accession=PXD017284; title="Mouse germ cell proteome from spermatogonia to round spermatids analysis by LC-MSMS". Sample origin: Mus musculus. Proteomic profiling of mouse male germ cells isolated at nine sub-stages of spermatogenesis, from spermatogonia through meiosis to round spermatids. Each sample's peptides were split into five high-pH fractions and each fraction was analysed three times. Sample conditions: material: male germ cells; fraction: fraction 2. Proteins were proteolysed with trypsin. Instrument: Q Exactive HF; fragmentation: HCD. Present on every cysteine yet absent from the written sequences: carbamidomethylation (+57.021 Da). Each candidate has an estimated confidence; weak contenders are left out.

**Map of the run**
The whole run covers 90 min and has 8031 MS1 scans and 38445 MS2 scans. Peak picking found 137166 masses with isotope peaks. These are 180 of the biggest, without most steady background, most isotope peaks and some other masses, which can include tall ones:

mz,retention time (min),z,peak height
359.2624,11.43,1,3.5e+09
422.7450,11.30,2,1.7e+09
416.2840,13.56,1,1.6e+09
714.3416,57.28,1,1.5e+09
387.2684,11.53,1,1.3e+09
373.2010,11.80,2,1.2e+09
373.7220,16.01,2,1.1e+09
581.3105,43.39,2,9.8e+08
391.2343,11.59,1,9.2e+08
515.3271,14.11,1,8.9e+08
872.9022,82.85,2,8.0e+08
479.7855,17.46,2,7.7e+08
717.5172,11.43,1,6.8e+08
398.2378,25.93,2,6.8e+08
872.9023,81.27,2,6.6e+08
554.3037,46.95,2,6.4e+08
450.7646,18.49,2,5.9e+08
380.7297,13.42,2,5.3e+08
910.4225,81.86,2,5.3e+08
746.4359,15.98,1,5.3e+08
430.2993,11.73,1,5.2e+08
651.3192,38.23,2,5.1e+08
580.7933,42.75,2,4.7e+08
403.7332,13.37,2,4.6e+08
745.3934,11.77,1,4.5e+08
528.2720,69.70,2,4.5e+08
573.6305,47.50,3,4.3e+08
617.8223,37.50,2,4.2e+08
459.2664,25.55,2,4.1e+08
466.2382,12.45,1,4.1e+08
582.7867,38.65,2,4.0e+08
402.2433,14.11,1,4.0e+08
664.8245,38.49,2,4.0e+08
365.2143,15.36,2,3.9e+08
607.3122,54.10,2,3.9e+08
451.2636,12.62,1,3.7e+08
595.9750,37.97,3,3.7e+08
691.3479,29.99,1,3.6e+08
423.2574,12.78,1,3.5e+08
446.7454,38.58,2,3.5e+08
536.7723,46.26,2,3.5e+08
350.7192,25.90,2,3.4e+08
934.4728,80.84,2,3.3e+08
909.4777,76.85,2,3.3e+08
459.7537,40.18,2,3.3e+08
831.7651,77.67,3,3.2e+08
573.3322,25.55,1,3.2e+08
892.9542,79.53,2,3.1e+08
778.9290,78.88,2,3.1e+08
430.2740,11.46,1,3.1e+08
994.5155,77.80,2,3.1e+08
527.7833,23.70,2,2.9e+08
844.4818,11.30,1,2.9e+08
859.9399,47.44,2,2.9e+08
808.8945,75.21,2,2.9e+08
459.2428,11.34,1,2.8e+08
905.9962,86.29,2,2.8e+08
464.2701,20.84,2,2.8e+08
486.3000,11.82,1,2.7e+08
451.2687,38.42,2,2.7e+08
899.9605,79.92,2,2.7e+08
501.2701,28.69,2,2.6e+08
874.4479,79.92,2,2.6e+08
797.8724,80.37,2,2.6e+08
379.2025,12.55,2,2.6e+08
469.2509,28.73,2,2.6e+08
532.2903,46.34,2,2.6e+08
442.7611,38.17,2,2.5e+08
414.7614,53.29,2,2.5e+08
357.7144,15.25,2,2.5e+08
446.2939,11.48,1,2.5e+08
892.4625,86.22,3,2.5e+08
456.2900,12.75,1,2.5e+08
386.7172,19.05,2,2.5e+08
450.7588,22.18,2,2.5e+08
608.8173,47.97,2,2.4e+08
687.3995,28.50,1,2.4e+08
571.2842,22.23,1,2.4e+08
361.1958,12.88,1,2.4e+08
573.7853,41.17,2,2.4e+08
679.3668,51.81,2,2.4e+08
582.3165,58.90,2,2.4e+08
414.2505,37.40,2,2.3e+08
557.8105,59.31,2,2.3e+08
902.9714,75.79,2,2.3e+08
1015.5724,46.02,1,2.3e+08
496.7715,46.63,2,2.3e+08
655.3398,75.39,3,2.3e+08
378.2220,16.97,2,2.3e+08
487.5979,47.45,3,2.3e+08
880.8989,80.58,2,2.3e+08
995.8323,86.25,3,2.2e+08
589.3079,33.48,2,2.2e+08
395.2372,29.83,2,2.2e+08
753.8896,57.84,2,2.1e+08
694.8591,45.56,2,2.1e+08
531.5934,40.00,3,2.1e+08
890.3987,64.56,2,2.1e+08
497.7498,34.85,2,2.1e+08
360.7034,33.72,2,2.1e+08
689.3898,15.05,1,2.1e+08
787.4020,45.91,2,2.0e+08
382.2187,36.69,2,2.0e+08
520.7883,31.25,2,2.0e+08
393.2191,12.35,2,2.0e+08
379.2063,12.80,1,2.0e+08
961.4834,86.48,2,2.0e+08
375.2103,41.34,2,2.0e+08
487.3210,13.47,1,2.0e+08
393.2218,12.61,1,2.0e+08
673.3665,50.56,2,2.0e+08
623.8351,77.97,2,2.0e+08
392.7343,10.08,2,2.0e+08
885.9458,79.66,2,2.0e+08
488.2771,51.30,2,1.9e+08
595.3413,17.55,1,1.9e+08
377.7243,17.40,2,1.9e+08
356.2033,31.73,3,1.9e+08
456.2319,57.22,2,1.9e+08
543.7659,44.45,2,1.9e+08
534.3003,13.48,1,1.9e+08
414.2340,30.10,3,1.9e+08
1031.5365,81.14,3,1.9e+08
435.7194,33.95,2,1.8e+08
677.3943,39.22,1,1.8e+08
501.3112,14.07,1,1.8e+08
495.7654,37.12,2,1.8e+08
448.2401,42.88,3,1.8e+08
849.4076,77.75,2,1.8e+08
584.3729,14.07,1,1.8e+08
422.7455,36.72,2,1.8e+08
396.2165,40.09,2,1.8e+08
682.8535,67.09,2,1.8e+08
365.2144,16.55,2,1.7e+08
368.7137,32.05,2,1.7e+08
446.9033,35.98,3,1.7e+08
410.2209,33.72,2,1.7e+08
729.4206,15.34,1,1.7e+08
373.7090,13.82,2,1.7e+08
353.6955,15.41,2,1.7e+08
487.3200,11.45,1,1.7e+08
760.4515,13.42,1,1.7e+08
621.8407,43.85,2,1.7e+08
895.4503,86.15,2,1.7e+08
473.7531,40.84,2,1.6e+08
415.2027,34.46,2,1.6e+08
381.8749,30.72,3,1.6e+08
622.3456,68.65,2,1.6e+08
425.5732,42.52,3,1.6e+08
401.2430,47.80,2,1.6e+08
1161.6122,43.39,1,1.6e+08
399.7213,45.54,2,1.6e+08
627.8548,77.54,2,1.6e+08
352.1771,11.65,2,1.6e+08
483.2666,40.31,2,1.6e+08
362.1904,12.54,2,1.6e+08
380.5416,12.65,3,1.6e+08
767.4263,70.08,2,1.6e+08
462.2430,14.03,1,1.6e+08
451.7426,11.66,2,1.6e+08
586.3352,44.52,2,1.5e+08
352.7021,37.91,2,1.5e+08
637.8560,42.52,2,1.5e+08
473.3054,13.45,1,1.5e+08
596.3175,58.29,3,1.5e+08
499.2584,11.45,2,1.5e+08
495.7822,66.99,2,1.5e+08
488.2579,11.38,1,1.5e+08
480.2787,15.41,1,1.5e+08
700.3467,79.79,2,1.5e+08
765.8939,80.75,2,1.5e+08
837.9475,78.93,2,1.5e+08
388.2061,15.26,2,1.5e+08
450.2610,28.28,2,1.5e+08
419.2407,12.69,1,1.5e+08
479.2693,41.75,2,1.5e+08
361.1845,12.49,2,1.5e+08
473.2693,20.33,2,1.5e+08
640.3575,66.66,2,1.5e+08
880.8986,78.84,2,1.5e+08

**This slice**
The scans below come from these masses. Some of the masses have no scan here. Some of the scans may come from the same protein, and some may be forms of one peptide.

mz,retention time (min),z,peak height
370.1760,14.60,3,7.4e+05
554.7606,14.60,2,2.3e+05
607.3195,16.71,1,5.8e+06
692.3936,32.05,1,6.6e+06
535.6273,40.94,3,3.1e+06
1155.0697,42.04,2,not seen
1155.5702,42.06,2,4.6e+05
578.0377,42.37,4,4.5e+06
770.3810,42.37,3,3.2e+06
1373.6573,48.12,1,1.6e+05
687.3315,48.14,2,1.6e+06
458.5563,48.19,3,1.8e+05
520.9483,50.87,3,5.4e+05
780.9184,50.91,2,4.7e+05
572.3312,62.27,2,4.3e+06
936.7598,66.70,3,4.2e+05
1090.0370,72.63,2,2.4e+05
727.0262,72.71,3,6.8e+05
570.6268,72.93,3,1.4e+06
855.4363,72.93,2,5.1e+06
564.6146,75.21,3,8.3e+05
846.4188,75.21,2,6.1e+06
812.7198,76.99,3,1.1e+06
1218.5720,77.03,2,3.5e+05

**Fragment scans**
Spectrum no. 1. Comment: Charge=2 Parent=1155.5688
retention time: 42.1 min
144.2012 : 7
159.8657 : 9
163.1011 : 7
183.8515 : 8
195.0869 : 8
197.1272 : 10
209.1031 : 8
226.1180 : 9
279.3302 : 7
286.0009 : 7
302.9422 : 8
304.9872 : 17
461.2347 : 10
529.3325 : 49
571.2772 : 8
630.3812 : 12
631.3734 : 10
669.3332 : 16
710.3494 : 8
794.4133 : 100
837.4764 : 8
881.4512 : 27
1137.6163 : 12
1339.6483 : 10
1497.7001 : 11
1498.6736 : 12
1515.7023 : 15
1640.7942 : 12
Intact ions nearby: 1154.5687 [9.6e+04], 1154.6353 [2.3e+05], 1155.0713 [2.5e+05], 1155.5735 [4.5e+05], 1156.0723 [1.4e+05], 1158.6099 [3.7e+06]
Match: VPYTHASTLSEELSPPSHQTK at M+1
Chance of being right: 90%
Runners-up: none close
Source protein: Nuclear mitotic apparatus protein 1 (Numa1, E9Q7G0)
Ions assigned: 794.4133 [y7], 881.4512 [y8], 1339.6483 [y12], 1640.7942 [y15], 197.1272 [b2], 461.2347 [b4], 669.3332 [b6], 1515.7023 [b14], 1497.7001 [b14-H2O], 209.1031 [int HA]

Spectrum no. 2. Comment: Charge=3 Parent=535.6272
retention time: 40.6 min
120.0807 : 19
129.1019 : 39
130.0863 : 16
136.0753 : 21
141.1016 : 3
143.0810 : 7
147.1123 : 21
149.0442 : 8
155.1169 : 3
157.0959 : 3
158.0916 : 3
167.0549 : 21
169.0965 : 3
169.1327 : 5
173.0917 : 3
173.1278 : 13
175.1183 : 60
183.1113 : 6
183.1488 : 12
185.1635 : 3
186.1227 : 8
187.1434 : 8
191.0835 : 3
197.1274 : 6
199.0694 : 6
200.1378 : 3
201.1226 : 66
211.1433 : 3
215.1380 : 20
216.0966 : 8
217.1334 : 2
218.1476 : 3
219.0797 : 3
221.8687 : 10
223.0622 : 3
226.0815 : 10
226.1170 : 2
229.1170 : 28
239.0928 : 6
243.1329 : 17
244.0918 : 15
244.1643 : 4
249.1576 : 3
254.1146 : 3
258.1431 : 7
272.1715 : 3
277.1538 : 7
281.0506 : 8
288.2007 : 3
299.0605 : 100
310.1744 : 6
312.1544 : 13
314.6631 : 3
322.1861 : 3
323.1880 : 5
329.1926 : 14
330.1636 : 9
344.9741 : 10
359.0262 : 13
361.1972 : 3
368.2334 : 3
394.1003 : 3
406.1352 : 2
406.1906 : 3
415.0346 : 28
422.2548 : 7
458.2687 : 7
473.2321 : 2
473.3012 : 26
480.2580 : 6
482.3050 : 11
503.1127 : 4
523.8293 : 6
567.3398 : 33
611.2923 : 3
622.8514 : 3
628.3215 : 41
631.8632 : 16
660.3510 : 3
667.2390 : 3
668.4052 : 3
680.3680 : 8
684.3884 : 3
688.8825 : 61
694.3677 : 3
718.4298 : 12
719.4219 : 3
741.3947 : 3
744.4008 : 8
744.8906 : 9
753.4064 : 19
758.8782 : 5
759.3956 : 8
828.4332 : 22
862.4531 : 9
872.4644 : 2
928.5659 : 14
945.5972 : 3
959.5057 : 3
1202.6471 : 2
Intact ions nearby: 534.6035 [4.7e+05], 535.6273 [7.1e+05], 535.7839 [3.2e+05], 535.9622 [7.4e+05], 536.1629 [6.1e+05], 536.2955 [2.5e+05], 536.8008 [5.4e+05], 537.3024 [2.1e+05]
Match: VENESTPLPRPPIR
Chance of being right: 99%
Runners-up: none close
Source protein: Inactive serine/threonine-protein kinase TEX14 (Tex14, Q7M6U3)
Ions assigned: 175.1183 [y1], 288.2007 [y2], 482.3050 [y4], 368.2334 [y6++], 945.5972 [y8], 473.3012 [y8++], 523.8293 [y9++], 567.3398 [y10++], 631.8632 [y11++], 688.8825 [y12++], 753.4064 [y13++], 229.1170 [b2], 158.0916 [y1-NH3], 718.4298 [y6-NH3], 928.5659 [y8-NH3], 622.8514 [y11-H2O++], 680.3680 [y12-NH3++], 744.4008 [y13-H2O++], 744.8906 [y13-NH3++], 201.1226 [a2]

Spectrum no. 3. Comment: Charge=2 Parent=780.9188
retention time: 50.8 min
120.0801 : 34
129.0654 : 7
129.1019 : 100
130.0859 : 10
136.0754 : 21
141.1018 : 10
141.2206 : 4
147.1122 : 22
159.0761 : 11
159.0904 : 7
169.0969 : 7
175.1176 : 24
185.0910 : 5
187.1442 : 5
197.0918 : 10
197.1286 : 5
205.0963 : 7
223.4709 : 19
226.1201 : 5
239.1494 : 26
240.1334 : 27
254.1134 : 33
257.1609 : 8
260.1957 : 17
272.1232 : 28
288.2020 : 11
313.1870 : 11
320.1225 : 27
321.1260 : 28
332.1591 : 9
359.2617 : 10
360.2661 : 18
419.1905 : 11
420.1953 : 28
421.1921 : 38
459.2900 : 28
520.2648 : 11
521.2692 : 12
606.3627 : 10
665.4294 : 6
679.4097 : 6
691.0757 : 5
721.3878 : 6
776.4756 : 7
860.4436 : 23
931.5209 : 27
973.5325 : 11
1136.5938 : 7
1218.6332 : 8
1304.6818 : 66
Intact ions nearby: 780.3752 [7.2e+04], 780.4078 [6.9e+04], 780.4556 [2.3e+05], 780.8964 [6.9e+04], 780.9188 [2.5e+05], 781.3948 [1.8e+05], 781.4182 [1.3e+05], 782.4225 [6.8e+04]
Match: KQPAYLGGESLELR
Chance of being right: 90%
Runners-up: none close
Source protein: Chromodomain-helicase-DNA-binding protein 2 (Chd2, E9PZM4)
Ions assigned: 175.1176 [y1], 288.2020 [y2], 860.4436 [y8], 973.5325 [y9], 1136.5938 [y10], 1304.6818 [y12], 257.1609 [b2], 239.1494 [b2-H2O], 240.1334 [b2-NH3], 332.1591 [int PAY], 136.0754 [Imm-Y]

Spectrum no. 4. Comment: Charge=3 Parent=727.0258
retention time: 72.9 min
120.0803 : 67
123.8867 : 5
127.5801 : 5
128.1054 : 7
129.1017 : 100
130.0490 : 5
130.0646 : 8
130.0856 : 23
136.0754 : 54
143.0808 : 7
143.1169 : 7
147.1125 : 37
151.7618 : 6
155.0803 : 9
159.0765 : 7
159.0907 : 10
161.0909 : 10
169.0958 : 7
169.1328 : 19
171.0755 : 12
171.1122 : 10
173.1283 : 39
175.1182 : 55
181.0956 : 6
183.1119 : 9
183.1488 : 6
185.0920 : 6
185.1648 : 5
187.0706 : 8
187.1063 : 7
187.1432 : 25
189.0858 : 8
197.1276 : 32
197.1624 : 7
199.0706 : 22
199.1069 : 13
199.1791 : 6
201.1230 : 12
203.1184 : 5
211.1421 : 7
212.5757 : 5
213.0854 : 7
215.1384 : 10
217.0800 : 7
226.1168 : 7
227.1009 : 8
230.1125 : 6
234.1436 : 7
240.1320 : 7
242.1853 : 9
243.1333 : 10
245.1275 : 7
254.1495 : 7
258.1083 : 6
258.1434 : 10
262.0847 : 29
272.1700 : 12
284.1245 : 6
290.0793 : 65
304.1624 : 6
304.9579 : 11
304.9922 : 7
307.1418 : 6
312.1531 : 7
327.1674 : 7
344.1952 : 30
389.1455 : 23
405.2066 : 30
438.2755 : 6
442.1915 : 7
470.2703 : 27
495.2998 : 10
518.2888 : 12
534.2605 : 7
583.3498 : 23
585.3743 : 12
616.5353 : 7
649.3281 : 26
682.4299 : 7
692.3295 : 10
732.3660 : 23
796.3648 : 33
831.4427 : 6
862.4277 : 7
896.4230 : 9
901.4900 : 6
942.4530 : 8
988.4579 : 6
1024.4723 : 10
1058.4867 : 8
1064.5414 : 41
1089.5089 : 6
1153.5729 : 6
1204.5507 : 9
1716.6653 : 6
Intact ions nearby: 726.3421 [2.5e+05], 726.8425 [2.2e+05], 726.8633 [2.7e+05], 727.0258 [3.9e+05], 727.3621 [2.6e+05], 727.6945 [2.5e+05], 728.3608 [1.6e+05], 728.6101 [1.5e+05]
Match: KLPVFPTQDEEVM[Oxidation]MLTER
Chance of being right: 98%
Runners-up: none close
Source protein: Probable ATP-dependent RNA helicase DDX47 (Ddx47, Q9CWX9)
Ions assigned: 175.1182 [y1], 304.1624 [y2], 405.2066 [y3], 518.2888 [y4], 649.3281 [y5], 796.3648 [y6], 1024.4723 [y8], 242.1853 [b2], 585.3743 [b5], 682.4299 [b6], 732.3660 [y6-CH4SO], 1204.5507 [y10-CH4SO], 211.1421 [b4-NH3++], 120.0803 [Imm-F]

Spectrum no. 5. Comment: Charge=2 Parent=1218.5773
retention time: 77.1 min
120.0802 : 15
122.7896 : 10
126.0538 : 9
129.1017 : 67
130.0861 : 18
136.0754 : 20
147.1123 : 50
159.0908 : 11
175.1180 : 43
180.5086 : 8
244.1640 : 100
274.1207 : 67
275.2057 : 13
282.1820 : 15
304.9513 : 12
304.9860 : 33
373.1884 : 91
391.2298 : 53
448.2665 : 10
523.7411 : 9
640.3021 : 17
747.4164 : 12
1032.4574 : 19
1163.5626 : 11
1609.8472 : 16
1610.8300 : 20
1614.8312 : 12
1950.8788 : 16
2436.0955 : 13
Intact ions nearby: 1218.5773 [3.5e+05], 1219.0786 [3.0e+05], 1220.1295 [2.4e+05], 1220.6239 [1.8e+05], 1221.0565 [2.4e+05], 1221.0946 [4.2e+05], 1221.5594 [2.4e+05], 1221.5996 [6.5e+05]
Match: LCVIAECGELKEGDDWGIFPK
Chance of being right: 90%
Runners-up: none close
Source protein: Peptidyl-prolyl cis-trans isomerase D (Ppid, Q9CR16)
Ions assigned: 147.1123 [y1], 244.1640 [y2], 391.2298 [y3], 747.4164 [y6], 1950.8788 [y17], 274.1207 [b2], 373.1884 [b3], 129.1017 [y1-H2O], 130.0861 [y1-NH3], 120.0802 [Imm-F], 159.0908 [Imm-W]

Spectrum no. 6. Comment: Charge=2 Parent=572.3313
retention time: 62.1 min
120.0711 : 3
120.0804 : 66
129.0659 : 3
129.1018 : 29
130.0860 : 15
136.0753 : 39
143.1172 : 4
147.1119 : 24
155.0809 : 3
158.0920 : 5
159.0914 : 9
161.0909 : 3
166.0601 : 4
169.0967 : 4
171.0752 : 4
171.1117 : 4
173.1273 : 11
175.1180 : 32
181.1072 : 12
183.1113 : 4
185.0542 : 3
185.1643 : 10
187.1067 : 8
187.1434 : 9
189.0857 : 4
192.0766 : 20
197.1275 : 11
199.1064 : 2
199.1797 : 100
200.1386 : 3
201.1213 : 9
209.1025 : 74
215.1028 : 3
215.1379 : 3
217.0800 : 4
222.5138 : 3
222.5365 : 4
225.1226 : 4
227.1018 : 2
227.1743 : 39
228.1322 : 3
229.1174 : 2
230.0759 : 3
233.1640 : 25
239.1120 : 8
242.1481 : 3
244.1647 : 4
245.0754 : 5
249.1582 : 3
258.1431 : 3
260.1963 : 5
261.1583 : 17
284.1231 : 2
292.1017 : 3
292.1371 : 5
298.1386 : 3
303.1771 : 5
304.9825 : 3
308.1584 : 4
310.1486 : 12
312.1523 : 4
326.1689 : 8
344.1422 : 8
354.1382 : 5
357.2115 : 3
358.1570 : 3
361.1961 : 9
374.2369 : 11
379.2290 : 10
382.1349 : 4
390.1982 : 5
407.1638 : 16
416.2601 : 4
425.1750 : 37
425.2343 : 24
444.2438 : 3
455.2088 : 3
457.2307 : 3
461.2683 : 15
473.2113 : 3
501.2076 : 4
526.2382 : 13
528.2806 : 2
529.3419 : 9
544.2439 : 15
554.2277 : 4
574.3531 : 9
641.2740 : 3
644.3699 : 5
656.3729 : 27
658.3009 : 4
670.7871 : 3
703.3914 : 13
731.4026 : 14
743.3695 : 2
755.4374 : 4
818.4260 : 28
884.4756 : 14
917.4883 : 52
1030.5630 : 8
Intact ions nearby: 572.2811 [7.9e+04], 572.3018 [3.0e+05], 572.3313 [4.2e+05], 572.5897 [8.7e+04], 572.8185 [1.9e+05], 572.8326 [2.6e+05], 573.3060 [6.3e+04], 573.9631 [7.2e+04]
Match: IIVDELSNLK
Chance of being right: 99%
Runners-up: none close
Source protein: Asnsd1 upstream reading frame (Asdurf, A0A494BB10)
Ions assigned: 147.1119 [y1], 260.1963 [y2], 374.2369 [y3], 461.2683 [y4], 574.3531 [y5], 703.3914 [y6], 818.4260 [y7], 917.4883 [y8], 1030.5630 [y9], 227.1743 [b2], 884.4756 [b8], 129.1018 [y1-H2O], 130.0860 [y1-NH3], 357.2115 [y3-NH3], 444.2438 [y4-NH3], 199.1797 [a2], 344.1422 [int VDE], 358.1570 [int DEL]

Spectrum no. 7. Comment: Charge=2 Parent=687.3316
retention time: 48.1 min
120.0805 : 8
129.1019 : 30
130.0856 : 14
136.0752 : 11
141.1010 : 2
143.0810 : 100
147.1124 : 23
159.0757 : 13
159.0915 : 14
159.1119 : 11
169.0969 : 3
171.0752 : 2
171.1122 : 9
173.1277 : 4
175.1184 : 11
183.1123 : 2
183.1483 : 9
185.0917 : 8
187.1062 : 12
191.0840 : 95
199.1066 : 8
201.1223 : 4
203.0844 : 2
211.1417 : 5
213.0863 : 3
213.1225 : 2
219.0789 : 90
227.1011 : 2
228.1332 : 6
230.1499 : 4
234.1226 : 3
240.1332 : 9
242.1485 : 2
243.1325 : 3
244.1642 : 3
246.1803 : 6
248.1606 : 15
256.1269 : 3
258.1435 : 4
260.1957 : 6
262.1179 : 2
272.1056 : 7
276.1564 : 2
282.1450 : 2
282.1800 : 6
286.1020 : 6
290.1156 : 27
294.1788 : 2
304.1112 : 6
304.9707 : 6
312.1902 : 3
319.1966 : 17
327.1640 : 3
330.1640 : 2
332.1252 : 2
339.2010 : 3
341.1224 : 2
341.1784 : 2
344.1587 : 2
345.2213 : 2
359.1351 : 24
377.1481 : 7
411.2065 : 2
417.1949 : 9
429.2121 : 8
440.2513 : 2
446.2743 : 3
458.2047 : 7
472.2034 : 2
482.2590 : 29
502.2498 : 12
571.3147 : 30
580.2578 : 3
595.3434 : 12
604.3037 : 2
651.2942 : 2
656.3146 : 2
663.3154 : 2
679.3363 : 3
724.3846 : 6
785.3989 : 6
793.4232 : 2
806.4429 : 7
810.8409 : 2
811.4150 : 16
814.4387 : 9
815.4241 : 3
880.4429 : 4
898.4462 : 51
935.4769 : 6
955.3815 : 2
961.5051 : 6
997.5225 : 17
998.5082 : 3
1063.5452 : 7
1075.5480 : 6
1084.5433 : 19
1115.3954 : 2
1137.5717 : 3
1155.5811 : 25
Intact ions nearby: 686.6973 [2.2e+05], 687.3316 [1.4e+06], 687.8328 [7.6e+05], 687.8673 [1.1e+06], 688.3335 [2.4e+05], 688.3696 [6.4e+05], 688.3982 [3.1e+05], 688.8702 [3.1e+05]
Match: SMASVSSEIYATK
Chance of being right: 99%
Runners-up: none close
Source protein: Inactive serine/threonine-protein kinase TEX14 (Tex14, Q7M6U3)
Ions assigned: 147.1124 [y1], 248.1606 [y2], 319.1966 [y3], 482.2590 [y4], 595.3434 [y5], 724.3846 [y6], 811.4150 [y7], 898.4462 [y8], 997.5225 [y9], 1084.5433 [y10], 1155.5811 [y11], 219.0789 [b2], 290.1156 [b3], 377.1481 [b4], 129.1019 [y1-H2O], 130.0856 [y1-NH3], 230.1499 [y2-H2O], 880.4429 [y8-H2O], 1137.5717 [y11-H2O], 272.1056 [b3-H2O], 359.1351 [b4-H2O], 458.2047 [b5-H2O], 191.0840 [a2], 262.1179 [a3], 159.0757 [int AS], 203.0844 [int MA], 240.1332 [int ASV-H2O], 243.1325 [int EI], 258.1435 [int ASV], 286.1020 [int SSE-H2O], 304.1112 [int SSE], 330.1640 [int SEI], 417.1949 [int SSEI], 136.0752 [Imm-Y]
Likely co-fragmented peptide: VSLNFKDPEAVR, 2+, precursor 687.87. Ions: 175.1184 [y1], 187.1062 [b2], 345.2213 [y3], 571.3147 [y5], 814.4387 [y7], 961.5051 [y8], 1075.5480 [y9]

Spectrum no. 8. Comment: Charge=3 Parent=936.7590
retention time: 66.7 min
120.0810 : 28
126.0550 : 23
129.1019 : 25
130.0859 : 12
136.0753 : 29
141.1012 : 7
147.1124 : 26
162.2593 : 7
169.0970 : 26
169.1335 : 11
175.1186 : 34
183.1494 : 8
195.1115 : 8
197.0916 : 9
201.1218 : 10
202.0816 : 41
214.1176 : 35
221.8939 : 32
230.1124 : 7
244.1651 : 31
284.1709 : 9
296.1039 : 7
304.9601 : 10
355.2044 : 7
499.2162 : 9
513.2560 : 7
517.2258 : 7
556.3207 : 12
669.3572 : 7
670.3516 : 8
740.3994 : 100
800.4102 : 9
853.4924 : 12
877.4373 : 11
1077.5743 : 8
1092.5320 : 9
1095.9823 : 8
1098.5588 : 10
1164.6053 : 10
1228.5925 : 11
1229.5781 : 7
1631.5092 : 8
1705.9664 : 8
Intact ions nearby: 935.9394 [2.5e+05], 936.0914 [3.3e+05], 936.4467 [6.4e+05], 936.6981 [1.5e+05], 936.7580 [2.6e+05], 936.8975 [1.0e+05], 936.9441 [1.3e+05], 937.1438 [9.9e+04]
Match: VNSSEVCYDQESMLSSHLPSPGNIR at M+2
Chance of being right: 90%
Runners-up: none close
Source protein: Protein Jade-3 (Jade3, Q6IE82)
Ions assigned: 175.1186 [y1], 556.3207 [y5], 740.3994 [y7], 853.4924 [y8], 1077.5743 [y10], 1164.6053 [y11], 1095.9823 [y19++], 214.1176 [b2], 517.2258 [b5], 197.0916 [b2-NH3], 499.2162 [b5-H2O], 136.0753 [Imm-Y]

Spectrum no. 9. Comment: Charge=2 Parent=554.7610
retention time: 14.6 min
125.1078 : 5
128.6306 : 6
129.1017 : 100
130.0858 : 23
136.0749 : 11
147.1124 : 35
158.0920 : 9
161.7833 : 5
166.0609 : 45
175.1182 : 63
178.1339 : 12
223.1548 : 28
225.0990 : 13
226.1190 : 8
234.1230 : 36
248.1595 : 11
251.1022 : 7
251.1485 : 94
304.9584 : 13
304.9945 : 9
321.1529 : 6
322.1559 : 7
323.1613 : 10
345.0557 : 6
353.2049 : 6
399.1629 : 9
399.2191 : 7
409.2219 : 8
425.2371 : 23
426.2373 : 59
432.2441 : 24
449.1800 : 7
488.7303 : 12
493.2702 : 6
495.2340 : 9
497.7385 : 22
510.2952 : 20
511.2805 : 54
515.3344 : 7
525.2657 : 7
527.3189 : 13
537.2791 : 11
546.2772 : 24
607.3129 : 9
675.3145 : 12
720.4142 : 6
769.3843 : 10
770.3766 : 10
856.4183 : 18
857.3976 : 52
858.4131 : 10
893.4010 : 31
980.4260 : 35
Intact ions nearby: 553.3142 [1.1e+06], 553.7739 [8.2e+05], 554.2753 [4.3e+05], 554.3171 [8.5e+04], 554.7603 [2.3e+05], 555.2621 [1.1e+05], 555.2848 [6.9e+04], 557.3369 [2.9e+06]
Match: KSSMEHFSR
Chance of being right: 99%
Runners-up: none close
Source protein: Protein Jade-3 (Jade3, Q6IE82)
Ions assigned: 175.1182 [y1], 409.2219 [y3], 546.2772 [y4], 675.3145 [y5], 893.4010 [y7], 980.4260 [y8], 158.0920 [y1-NH3]

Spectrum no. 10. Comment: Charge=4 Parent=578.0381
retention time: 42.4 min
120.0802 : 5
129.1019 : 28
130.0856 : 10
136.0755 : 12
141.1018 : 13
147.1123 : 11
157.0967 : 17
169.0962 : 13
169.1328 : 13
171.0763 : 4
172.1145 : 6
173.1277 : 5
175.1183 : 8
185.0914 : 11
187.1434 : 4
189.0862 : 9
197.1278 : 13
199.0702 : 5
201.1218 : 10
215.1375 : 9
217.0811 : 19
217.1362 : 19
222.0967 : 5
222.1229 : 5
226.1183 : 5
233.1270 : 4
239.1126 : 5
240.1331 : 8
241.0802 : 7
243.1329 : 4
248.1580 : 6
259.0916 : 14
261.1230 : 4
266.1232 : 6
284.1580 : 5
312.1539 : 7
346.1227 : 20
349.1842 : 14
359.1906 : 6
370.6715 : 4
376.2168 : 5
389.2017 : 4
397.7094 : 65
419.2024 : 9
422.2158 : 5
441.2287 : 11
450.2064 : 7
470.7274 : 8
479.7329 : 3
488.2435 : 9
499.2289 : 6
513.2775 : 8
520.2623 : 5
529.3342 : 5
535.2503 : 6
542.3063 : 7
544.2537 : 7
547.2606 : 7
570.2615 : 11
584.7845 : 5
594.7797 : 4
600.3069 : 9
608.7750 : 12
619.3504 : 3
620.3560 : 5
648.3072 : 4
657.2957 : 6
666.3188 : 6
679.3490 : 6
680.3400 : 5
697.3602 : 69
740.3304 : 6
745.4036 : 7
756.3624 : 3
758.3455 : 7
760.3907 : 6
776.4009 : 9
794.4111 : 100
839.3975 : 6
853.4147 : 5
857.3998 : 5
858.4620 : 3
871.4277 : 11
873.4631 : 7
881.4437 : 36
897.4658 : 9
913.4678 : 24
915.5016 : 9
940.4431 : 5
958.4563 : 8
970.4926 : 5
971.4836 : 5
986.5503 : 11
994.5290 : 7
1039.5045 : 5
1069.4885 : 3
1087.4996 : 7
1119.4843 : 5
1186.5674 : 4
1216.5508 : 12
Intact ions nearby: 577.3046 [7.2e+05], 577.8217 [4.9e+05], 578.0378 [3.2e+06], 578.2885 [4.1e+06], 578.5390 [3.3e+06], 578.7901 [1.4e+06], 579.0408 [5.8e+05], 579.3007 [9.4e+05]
Match: VPYTHASTLSEELSPPSHQTK
Chance of being right: 99%
Runners-up: none close
Source protein: Nuclear mitotic apparatus protein 1 (Numa1, E9Q7G0)
Ions assigned: 147.1123 [y1], 248.1580 [y2], 376.2168 [y3], 513.2775 [y4], 600.3069 [y5], 697.3602 [y6], 349.1842 [y6++], 233.1270 [y6+++], 794.4111 [y7], 397.7094 [y7++], 881.4437 [y8], 441.2287 [y8++], 994.5290 [y9], 488.2435 [y18++++], 197.1278 [b2], 756.3624 [b7], 970.4926 [b9], 1186.5674 [b11], 129.1019 [y1-H2O], 130.0856 [y1-NH3], 359.1906 [y3-NH3], 679.3490 [y6-H2O], 680.3400 [y6-NH3], 776.4009 [y7-H2O], 389.2017 [y7-NH3++], 839.3975 [b8-H2O], 1039.5045 [b10-H2O], 520.2623 [b10-H2O++], 584.7845 [b11-H2O++], 958.4563 [b18-H2O++], 169.1328 [a2], 157.0967 [int SP-CO], 171.0763 [int ST-H2O], 173.1277 [int LS-CO], 185.0914 [int SP], 187.1434 [int TL-CO], 189.0862 [int ST], 199.0702 [int SE-H2O], 201.1218 [int LS], 215.1375 [int TL], 217.0811 [int SE], 239.1126 [int TH], 241.0802 [int EE-H2O], 243.1329 [int EL], 259.0916 [int EE], 261.1230 [int PY], 266.1232 [int HQ], 346.1227 [int SEE], 419.2024 [int PPSH], 450.2064 [int PSHQ], 499.2289 [int PYTH], 547.2606 [int PPSHQ], 570.2615 [int PYTHA], 648.3072 [int PPSHQT], 657.2957 [int PYTHAS], 136.0755 [Imm-Y]

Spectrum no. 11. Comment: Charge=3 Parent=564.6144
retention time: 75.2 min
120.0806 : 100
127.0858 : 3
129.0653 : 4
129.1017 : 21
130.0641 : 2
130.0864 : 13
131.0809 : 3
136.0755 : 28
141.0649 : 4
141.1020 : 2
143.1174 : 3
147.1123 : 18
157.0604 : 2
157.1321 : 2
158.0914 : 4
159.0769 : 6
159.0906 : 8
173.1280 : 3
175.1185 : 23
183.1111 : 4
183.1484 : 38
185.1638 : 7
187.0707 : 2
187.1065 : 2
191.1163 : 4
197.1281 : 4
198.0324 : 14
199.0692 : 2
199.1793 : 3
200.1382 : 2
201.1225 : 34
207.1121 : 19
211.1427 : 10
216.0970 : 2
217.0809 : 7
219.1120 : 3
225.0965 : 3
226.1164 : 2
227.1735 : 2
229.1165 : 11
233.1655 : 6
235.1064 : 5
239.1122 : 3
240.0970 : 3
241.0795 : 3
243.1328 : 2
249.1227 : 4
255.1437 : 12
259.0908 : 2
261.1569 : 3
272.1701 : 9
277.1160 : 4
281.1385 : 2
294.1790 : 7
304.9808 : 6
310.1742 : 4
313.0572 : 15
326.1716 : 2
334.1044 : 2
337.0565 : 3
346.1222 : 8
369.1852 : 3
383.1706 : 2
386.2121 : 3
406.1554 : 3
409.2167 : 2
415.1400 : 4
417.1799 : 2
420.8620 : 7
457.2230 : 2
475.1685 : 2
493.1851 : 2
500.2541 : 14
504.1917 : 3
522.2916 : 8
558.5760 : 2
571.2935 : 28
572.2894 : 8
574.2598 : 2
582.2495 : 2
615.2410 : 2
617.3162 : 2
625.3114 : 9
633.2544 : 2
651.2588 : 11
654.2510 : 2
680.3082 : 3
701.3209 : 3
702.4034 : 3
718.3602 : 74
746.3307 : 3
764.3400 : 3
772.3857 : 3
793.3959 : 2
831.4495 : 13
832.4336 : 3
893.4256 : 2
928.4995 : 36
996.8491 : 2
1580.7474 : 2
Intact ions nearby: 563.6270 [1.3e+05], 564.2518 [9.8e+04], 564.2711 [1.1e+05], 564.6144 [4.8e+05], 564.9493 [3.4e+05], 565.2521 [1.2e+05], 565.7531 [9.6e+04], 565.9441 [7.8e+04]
Match: ASSEEFIPIFANNPR
Chance of being right: 99%
Runners-up: none close
Source protein: Vacuolar protein sorting-associated protein 11 homolog (Vps11, Q91W86)
Ions assigned: 175.1185 [y1], 272.1701 [y2], 386.2121 [y3], 500.2541 [y4], 571.2935 [y5], 718.3602 [y6], 831.4495 [y7], 928.4995 [y8], 159.0769 [b2], 504.1917 [b5], 651.2588 [b6], 764.3400 [b7], 158.0914 [y1-NH3], 255.1437 [y2-NH3], 369.1852 [y3-NH3], 141.0649 [b2-H2O], 633.2544 [b6-H2O], 746.3307 [b7-H2O], 131.0809 [a2], 183.1484 [int IP-CO], 191.1163 [int FA-CO], 199.0692 [int SE-H2O], 211.1427 [int IP], 217.0809 [int SE], 219.1120 [int FA], 233.1655 [int FI-CO], 241.0795 [int EE-H2O], 249.1227 [int EF-CO], 259.0908 [int EE], 261.1569 [int FI], 277.1160 [int EF], 346.1222 [int SEE], 120.0806 [Imm-F]

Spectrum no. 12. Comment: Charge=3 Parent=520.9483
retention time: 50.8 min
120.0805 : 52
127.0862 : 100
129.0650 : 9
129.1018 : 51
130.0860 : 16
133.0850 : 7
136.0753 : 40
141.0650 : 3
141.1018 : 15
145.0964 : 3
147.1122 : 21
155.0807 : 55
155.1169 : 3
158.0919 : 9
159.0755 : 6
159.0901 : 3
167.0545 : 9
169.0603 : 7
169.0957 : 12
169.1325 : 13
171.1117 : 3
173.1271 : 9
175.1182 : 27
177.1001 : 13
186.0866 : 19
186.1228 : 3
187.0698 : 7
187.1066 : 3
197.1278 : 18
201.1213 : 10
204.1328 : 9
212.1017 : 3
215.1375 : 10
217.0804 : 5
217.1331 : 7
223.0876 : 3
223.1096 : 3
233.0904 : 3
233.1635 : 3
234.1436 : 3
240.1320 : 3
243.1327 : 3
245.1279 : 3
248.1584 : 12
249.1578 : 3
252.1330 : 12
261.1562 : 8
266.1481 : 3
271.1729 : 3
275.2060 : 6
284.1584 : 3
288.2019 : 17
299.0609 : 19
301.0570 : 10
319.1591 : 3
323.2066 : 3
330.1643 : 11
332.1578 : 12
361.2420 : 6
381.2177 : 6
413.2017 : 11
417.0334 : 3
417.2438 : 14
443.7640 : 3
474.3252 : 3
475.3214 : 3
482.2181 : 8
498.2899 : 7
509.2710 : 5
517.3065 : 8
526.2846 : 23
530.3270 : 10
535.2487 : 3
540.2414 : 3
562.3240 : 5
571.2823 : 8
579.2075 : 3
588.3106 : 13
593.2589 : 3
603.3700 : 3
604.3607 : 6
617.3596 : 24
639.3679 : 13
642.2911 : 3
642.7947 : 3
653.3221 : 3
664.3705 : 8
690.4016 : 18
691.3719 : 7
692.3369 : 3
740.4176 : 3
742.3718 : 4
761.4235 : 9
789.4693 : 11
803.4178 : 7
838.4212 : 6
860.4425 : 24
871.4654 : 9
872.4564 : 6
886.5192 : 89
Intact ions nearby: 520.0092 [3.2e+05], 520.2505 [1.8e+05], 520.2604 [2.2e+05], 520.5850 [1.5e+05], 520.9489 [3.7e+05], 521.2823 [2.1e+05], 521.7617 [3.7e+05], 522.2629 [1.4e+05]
The same neutral mass as scan 3, at another charge and at about the same time. Recurring here: scan 3's y1, y2 and y8.
Match: KQPAYLGGESLELR
Chance of being right: 99%
Runners-up: none close
Source protein: Chromodomain-helicase-DNA-binding protein 2 (Chd2, E9PZM4)
Ions assigned: 175.1182 [y1], 288.2019 [y2], 417.2438 [y3], 530.3270 [y4], 617.3596 [y5], 803.4178 [y7], 860.4425 [y8], 588.3106 [b5], 158.0919 [y1-NH3], 271.1729 [y2-NH3], 240.1320 [b2-NH3], 120.0805 [b2-H2O++], 169.0957 [b3-NH3++], 571.2823 [b5-NH3], 330.1643 [int ESL], 332.1578 [int PAY], 136.0753 [Imm-Y]

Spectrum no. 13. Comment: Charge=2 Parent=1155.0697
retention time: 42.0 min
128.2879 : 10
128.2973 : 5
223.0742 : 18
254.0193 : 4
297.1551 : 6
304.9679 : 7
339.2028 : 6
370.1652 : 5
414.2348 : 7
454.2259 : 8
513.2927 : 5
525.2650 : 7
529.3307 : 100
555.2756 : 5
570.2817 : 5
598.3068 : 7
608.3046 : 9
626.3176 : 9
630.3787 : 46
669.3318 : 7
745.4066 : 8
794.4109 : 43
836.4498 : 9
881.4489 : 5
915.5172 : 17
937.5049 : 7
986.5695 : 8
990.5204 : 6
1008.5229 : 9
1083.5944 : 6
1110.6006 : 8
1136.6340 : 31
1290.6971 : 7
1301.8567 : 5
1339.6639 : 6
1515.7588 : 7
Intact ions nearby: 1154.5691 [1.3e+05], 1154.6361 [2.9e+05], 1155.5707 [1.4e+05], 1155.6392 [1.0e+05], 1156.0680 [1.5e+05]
Match: VPYTHASTLSEELSPPSHQTK
Chance of being right: 90%
Runners-up: none close
Source protein: Nuclear mitotic apparatus protein 1 (Numa1, E9Q7G0)
Ions assigned: 794.4109 [y7], 881.4489 [y8], 1339.6639 [y12], 598.3068 [b5], 669.3318 [b6], 1515.7588 [b14]

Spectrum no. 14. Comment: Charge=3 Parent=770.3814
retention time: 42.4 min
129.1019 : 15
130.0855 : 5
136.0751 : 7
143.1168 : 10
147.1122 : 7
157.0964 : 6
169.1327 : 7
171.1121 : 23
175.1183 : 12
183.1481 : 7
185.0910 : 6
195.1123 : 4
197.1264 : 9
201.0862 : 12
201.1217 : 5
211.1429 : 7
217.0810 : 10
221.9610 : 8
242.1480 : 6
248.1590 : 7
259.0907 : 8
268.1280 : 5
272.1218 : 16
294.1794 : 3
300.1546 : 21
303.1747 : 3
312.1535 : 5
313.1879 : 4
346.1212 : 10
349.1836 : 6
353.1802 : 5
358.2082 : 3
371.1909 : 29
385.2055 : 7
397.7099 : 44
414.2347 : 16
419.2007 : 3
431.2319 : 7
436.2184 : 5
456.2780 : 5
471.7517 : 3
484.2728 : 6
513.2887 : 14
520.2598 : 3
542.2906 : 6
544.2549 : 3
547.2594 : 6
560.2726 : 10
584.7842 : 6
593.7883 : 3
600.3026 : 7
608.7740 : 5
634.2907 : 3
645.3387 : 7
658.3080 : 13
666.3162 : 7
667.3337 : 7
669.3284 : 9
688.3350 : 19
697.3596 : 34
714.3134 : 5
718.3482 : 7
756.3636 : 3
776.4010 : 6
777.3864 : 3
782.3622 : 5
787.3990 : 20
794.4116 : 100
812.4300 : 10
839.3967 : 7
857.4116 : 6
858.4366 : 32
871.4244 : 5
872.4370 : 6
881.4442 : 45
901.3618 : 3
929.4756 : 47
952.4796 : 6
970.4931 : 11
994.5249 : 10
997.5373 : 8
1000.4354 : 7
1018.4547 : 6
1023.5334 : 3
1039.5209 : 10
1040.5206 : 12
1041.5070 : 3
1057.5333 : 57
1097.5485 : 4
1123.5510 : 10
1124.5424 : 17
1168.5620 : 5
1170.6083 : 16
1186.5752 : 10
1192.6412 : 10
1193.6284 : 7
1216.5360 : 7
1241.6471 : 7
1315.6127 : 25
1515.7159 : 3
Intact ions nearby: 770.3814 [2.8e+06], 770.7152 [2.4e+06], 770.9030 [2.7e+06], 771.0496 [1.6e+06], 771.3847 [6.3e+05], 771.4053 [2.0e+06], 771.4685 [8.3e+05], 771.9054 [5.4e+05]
The same neutral mass as scan 10, at another charge and at about the same time. The peaks in common include scan 10's y2, y5, y6, y6++, y7, y7++, y8 and y9.
Match: VPYTHASTLSEELSPPSHQTK
Chance of being right: 99%
Runners-up: none close
Source protein: Nuclear mitotic apparatus protein 1 (Numa1, E9Q7G0)
Ions assigned: 147.1122 [y1], 248.1590 [y2], 600.3026 [y5], 697.3596 [y6], 349.1836 [y6++], 794.4116 [y7], 397.7099 [y7++], 881.4442 [y8], 994.5249 [y9], 777.3864 [y14++], 197.1264 [b2], 669.3284 [b6], 756.3636 [b7], 857.4116 [b8], 970.4931 [b9], 1057.5333 [b10], 1186.5752 [b11], 593.7883 [b11++], 1315.6127 [b12], 658.3080 [b12++], 1515.7159 [b14], 129.1019 [y1-H2O], 130.0855 [y1-NH3], 358.2082 [y3-H2O], 776.4010 [y7-H2O], 718.3482 [y13-NH3++], 839.3967 [b8-H2O], 952.4796 [b9-H2O], 1039.5209 [b10-H2O], 520.2598 [b10-H2O++], 1168.5620 [b11-H2O], 584.7842 [b11-H2O++], 169.1327 [a2], 157.0964 [int SP-CO], 185.0910 [int SP], 195.1123 [int PP], 201.1217 [int LS], 217.0810 [int SE], 259.0907 [int EE], 346.1212 [int SEE], 419.2007 [int PPSH], 547.2594 [int PPSHQ], 136.0751 [Imm-Y], 1040.5206 [b10-H2O isotope]

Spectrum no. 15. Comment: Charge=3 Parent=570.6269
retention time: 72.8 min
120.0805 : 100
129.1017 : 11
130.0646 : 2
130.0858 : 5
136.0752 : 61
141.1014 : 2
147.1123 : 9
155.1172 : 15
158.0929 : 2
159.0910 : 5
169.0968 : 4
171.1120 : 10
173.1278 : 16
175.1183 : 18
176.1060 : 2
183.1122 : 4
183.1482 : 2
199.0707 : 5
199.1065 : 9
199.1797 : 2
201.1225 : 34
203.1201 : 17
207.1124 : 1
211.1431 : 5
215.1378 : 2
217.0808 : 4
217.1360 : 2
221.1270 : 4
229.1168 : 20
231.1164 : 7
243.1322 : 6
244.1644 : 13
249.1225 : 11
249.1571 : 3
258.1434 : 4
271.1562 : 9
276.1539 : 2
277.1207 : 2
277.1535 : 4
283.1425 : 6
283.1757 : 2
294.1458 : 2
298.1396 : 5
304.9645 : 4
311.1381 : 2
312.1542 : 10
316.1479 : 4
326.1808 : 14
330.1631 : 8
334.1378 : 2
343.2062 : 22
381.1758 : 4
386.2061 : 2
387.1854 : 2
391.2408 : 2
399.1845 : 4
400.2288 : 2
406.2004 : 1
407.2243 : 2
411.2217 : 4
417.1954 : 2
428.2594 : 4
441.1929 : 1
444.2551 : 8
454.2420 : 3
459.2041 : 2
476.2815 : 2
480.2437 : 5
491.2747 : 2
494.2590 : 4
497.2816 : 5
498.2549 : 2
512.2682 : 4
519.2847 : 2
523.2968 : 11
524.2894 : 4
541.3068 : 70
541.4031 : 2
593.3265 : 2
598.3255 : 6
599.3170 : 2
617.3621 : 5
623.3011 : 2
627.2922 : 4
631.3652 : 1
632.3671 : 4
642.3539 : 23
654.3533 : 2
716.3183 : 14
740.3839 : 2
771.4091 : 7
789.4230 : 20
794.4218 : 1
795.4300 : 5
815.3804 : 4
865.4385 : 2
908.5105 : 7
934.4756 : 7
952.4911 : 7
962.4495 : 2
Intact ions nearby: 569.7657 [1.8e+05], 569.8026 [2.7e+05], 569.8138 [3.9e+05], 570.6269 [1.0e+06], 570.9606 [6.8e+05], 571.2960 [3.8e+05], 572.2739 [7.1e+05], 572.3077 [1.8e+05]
Match: VESLESLYFTPTPAR
Chance of being right: 99%
Runners-up: none close
Source protein: Nuclear mitotic apparatus protein 1 (Numa1, E9Q7G0)
Ions assigned: 175.1183 [y1], 343.2062 [y3], 444.2551 [y4], 541.3068 [y5], 271.1562 [y5++], 642.3539 [y6], 789.4230 [y7], 952.4911 [y8], 229.1168 [b2], 316.1479 [b3], 158.0929 [y1-NH3], 326.1808 [y3-NH3], 523.2968 [y5-H2O], 771.4091 [y7-H2O], 386.2061 [y7-H2O++], 934.4756 [y8-H2O], 298.1396 [b3-H2O], 411.2217 [b4-H2O], 627.2922 [b6-H2O], 740.3839 [b7-H2O], 201.1225 [a2], 141.1014 [int PA-CO], 169.0968 [int PA], 171.1120 [int TP-CO], 199.0707 [int ES-H2O], 199.1065 [int TP], 215.1378 [int LE-CO], 217.0808 [int ES], 221.1270 [int FT-CO], 243.1322 [int LE], 249.1225 [int FT], 249.1571 [int LY-CO], 277.1535 [int LY], 283.1425 [int YF-CO], 311.1381 [int YF], 312.1542 [int ESL-H2O], 330.1631 [int ESL], 417.1954 [int SLES], 459.2041 [int ESLE], 120.0805 [Imm-F], 136.0752 [Imm-Y]

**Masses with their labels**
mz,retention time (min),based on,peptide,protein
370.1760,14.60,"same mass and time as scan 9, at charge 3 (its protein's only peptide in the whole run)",KSSMEHFSR,Jade3 (rests on one peptide)
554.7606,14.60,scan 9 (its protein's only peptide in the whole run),KSSMEHFSR,Jade3 (rests on one peptide)
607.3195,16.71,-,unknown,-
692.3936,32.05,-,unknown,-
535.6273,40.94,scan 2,VENESTPLPRPPIR,Tex14
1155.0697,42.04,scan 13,VPYTHASTLSEELSPPSHQTK,Numa1
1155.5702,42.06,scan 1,VPYTHASTLSEELSPPSHQTK at M+1,Numa1
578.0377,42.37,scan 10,VPYTHASTLSEELSPPSHQTK,Numa1
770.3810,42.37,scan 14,VPYTHASTLSEELSPPSHQTK,Numa1
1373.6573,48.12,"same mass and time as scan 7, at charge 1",SMASVSSEIYATK,Tex14
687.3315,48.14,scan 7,SMASVSSEIYATK,Tex14
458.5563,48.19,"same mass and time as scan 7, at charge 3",SMASVSSEIYATK,Tex14
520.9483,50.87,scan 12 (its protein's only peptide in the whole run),KQPAYLGGESLELR,Chd2 (rests on one peptide)
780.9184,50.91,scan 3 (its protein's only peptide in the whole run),KQPAYLGGESLELR,Chd2 (rests on one peptide)
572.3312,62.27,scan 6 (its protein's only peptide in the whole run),IIVDELSNLK,Asdurf (rests on one peptide)
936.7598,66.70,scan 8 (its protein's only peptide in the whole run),VNSSEVCYDQESMLSSHLPSPGNIR at M+2,Jade3 (rests on one peptide)
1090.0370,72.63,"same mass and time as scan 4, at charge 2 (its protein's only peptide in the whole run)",KLPVFPTQDEEVM[Oxidation]MLTER,Ddx47 (rests on one peptide)
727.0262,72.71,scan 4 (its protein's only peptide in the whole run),KLPVFPTQDEEVM[Oxidation]MLTER,Ddx47 (rests on one peptide)
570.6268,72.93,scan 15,VESLESLYFTPTPAR,Numa1
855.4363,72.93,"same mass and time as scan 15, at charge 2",VESLESLYFTPTPAR,Numa1
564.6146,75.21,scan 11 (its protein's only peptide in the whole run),ASSEEFIPIFANNPR,Vps11 (rests on one peptide)
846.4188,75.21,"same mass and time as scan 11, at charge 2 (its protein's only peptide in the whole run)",ASSEEFIPIFANNPR,Vps11 (rests on one peptide)
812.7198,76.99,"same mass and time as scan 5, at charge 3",LCVIAECGELKEGDDWGIFPK,Ppid
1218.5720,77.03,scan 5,LCVIAECGELKEGDDWGIFPK,Ppid

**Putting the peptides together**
- Scans 1, 10, 13, 14 and 15: 2 peptides of Nuclear mitotic apparatus protein 1 (Numa1, E9Q7G0). These scans cover residues 154-174 and 1749-1763 of its 2094 residues.
- Scans 2 and 7: 2 peptides of Inactive serine/threonine-protein kinase TEX14 (Tex14, Q7M6U3). These scans cover residues 902-914 and 961-974 of its 1450 residues.
- Scans 8 and 9: 2 peptides of Protein Jade-3 (Jade3, Q6IE82). These scans cover residues 681-714 of its 823 residues.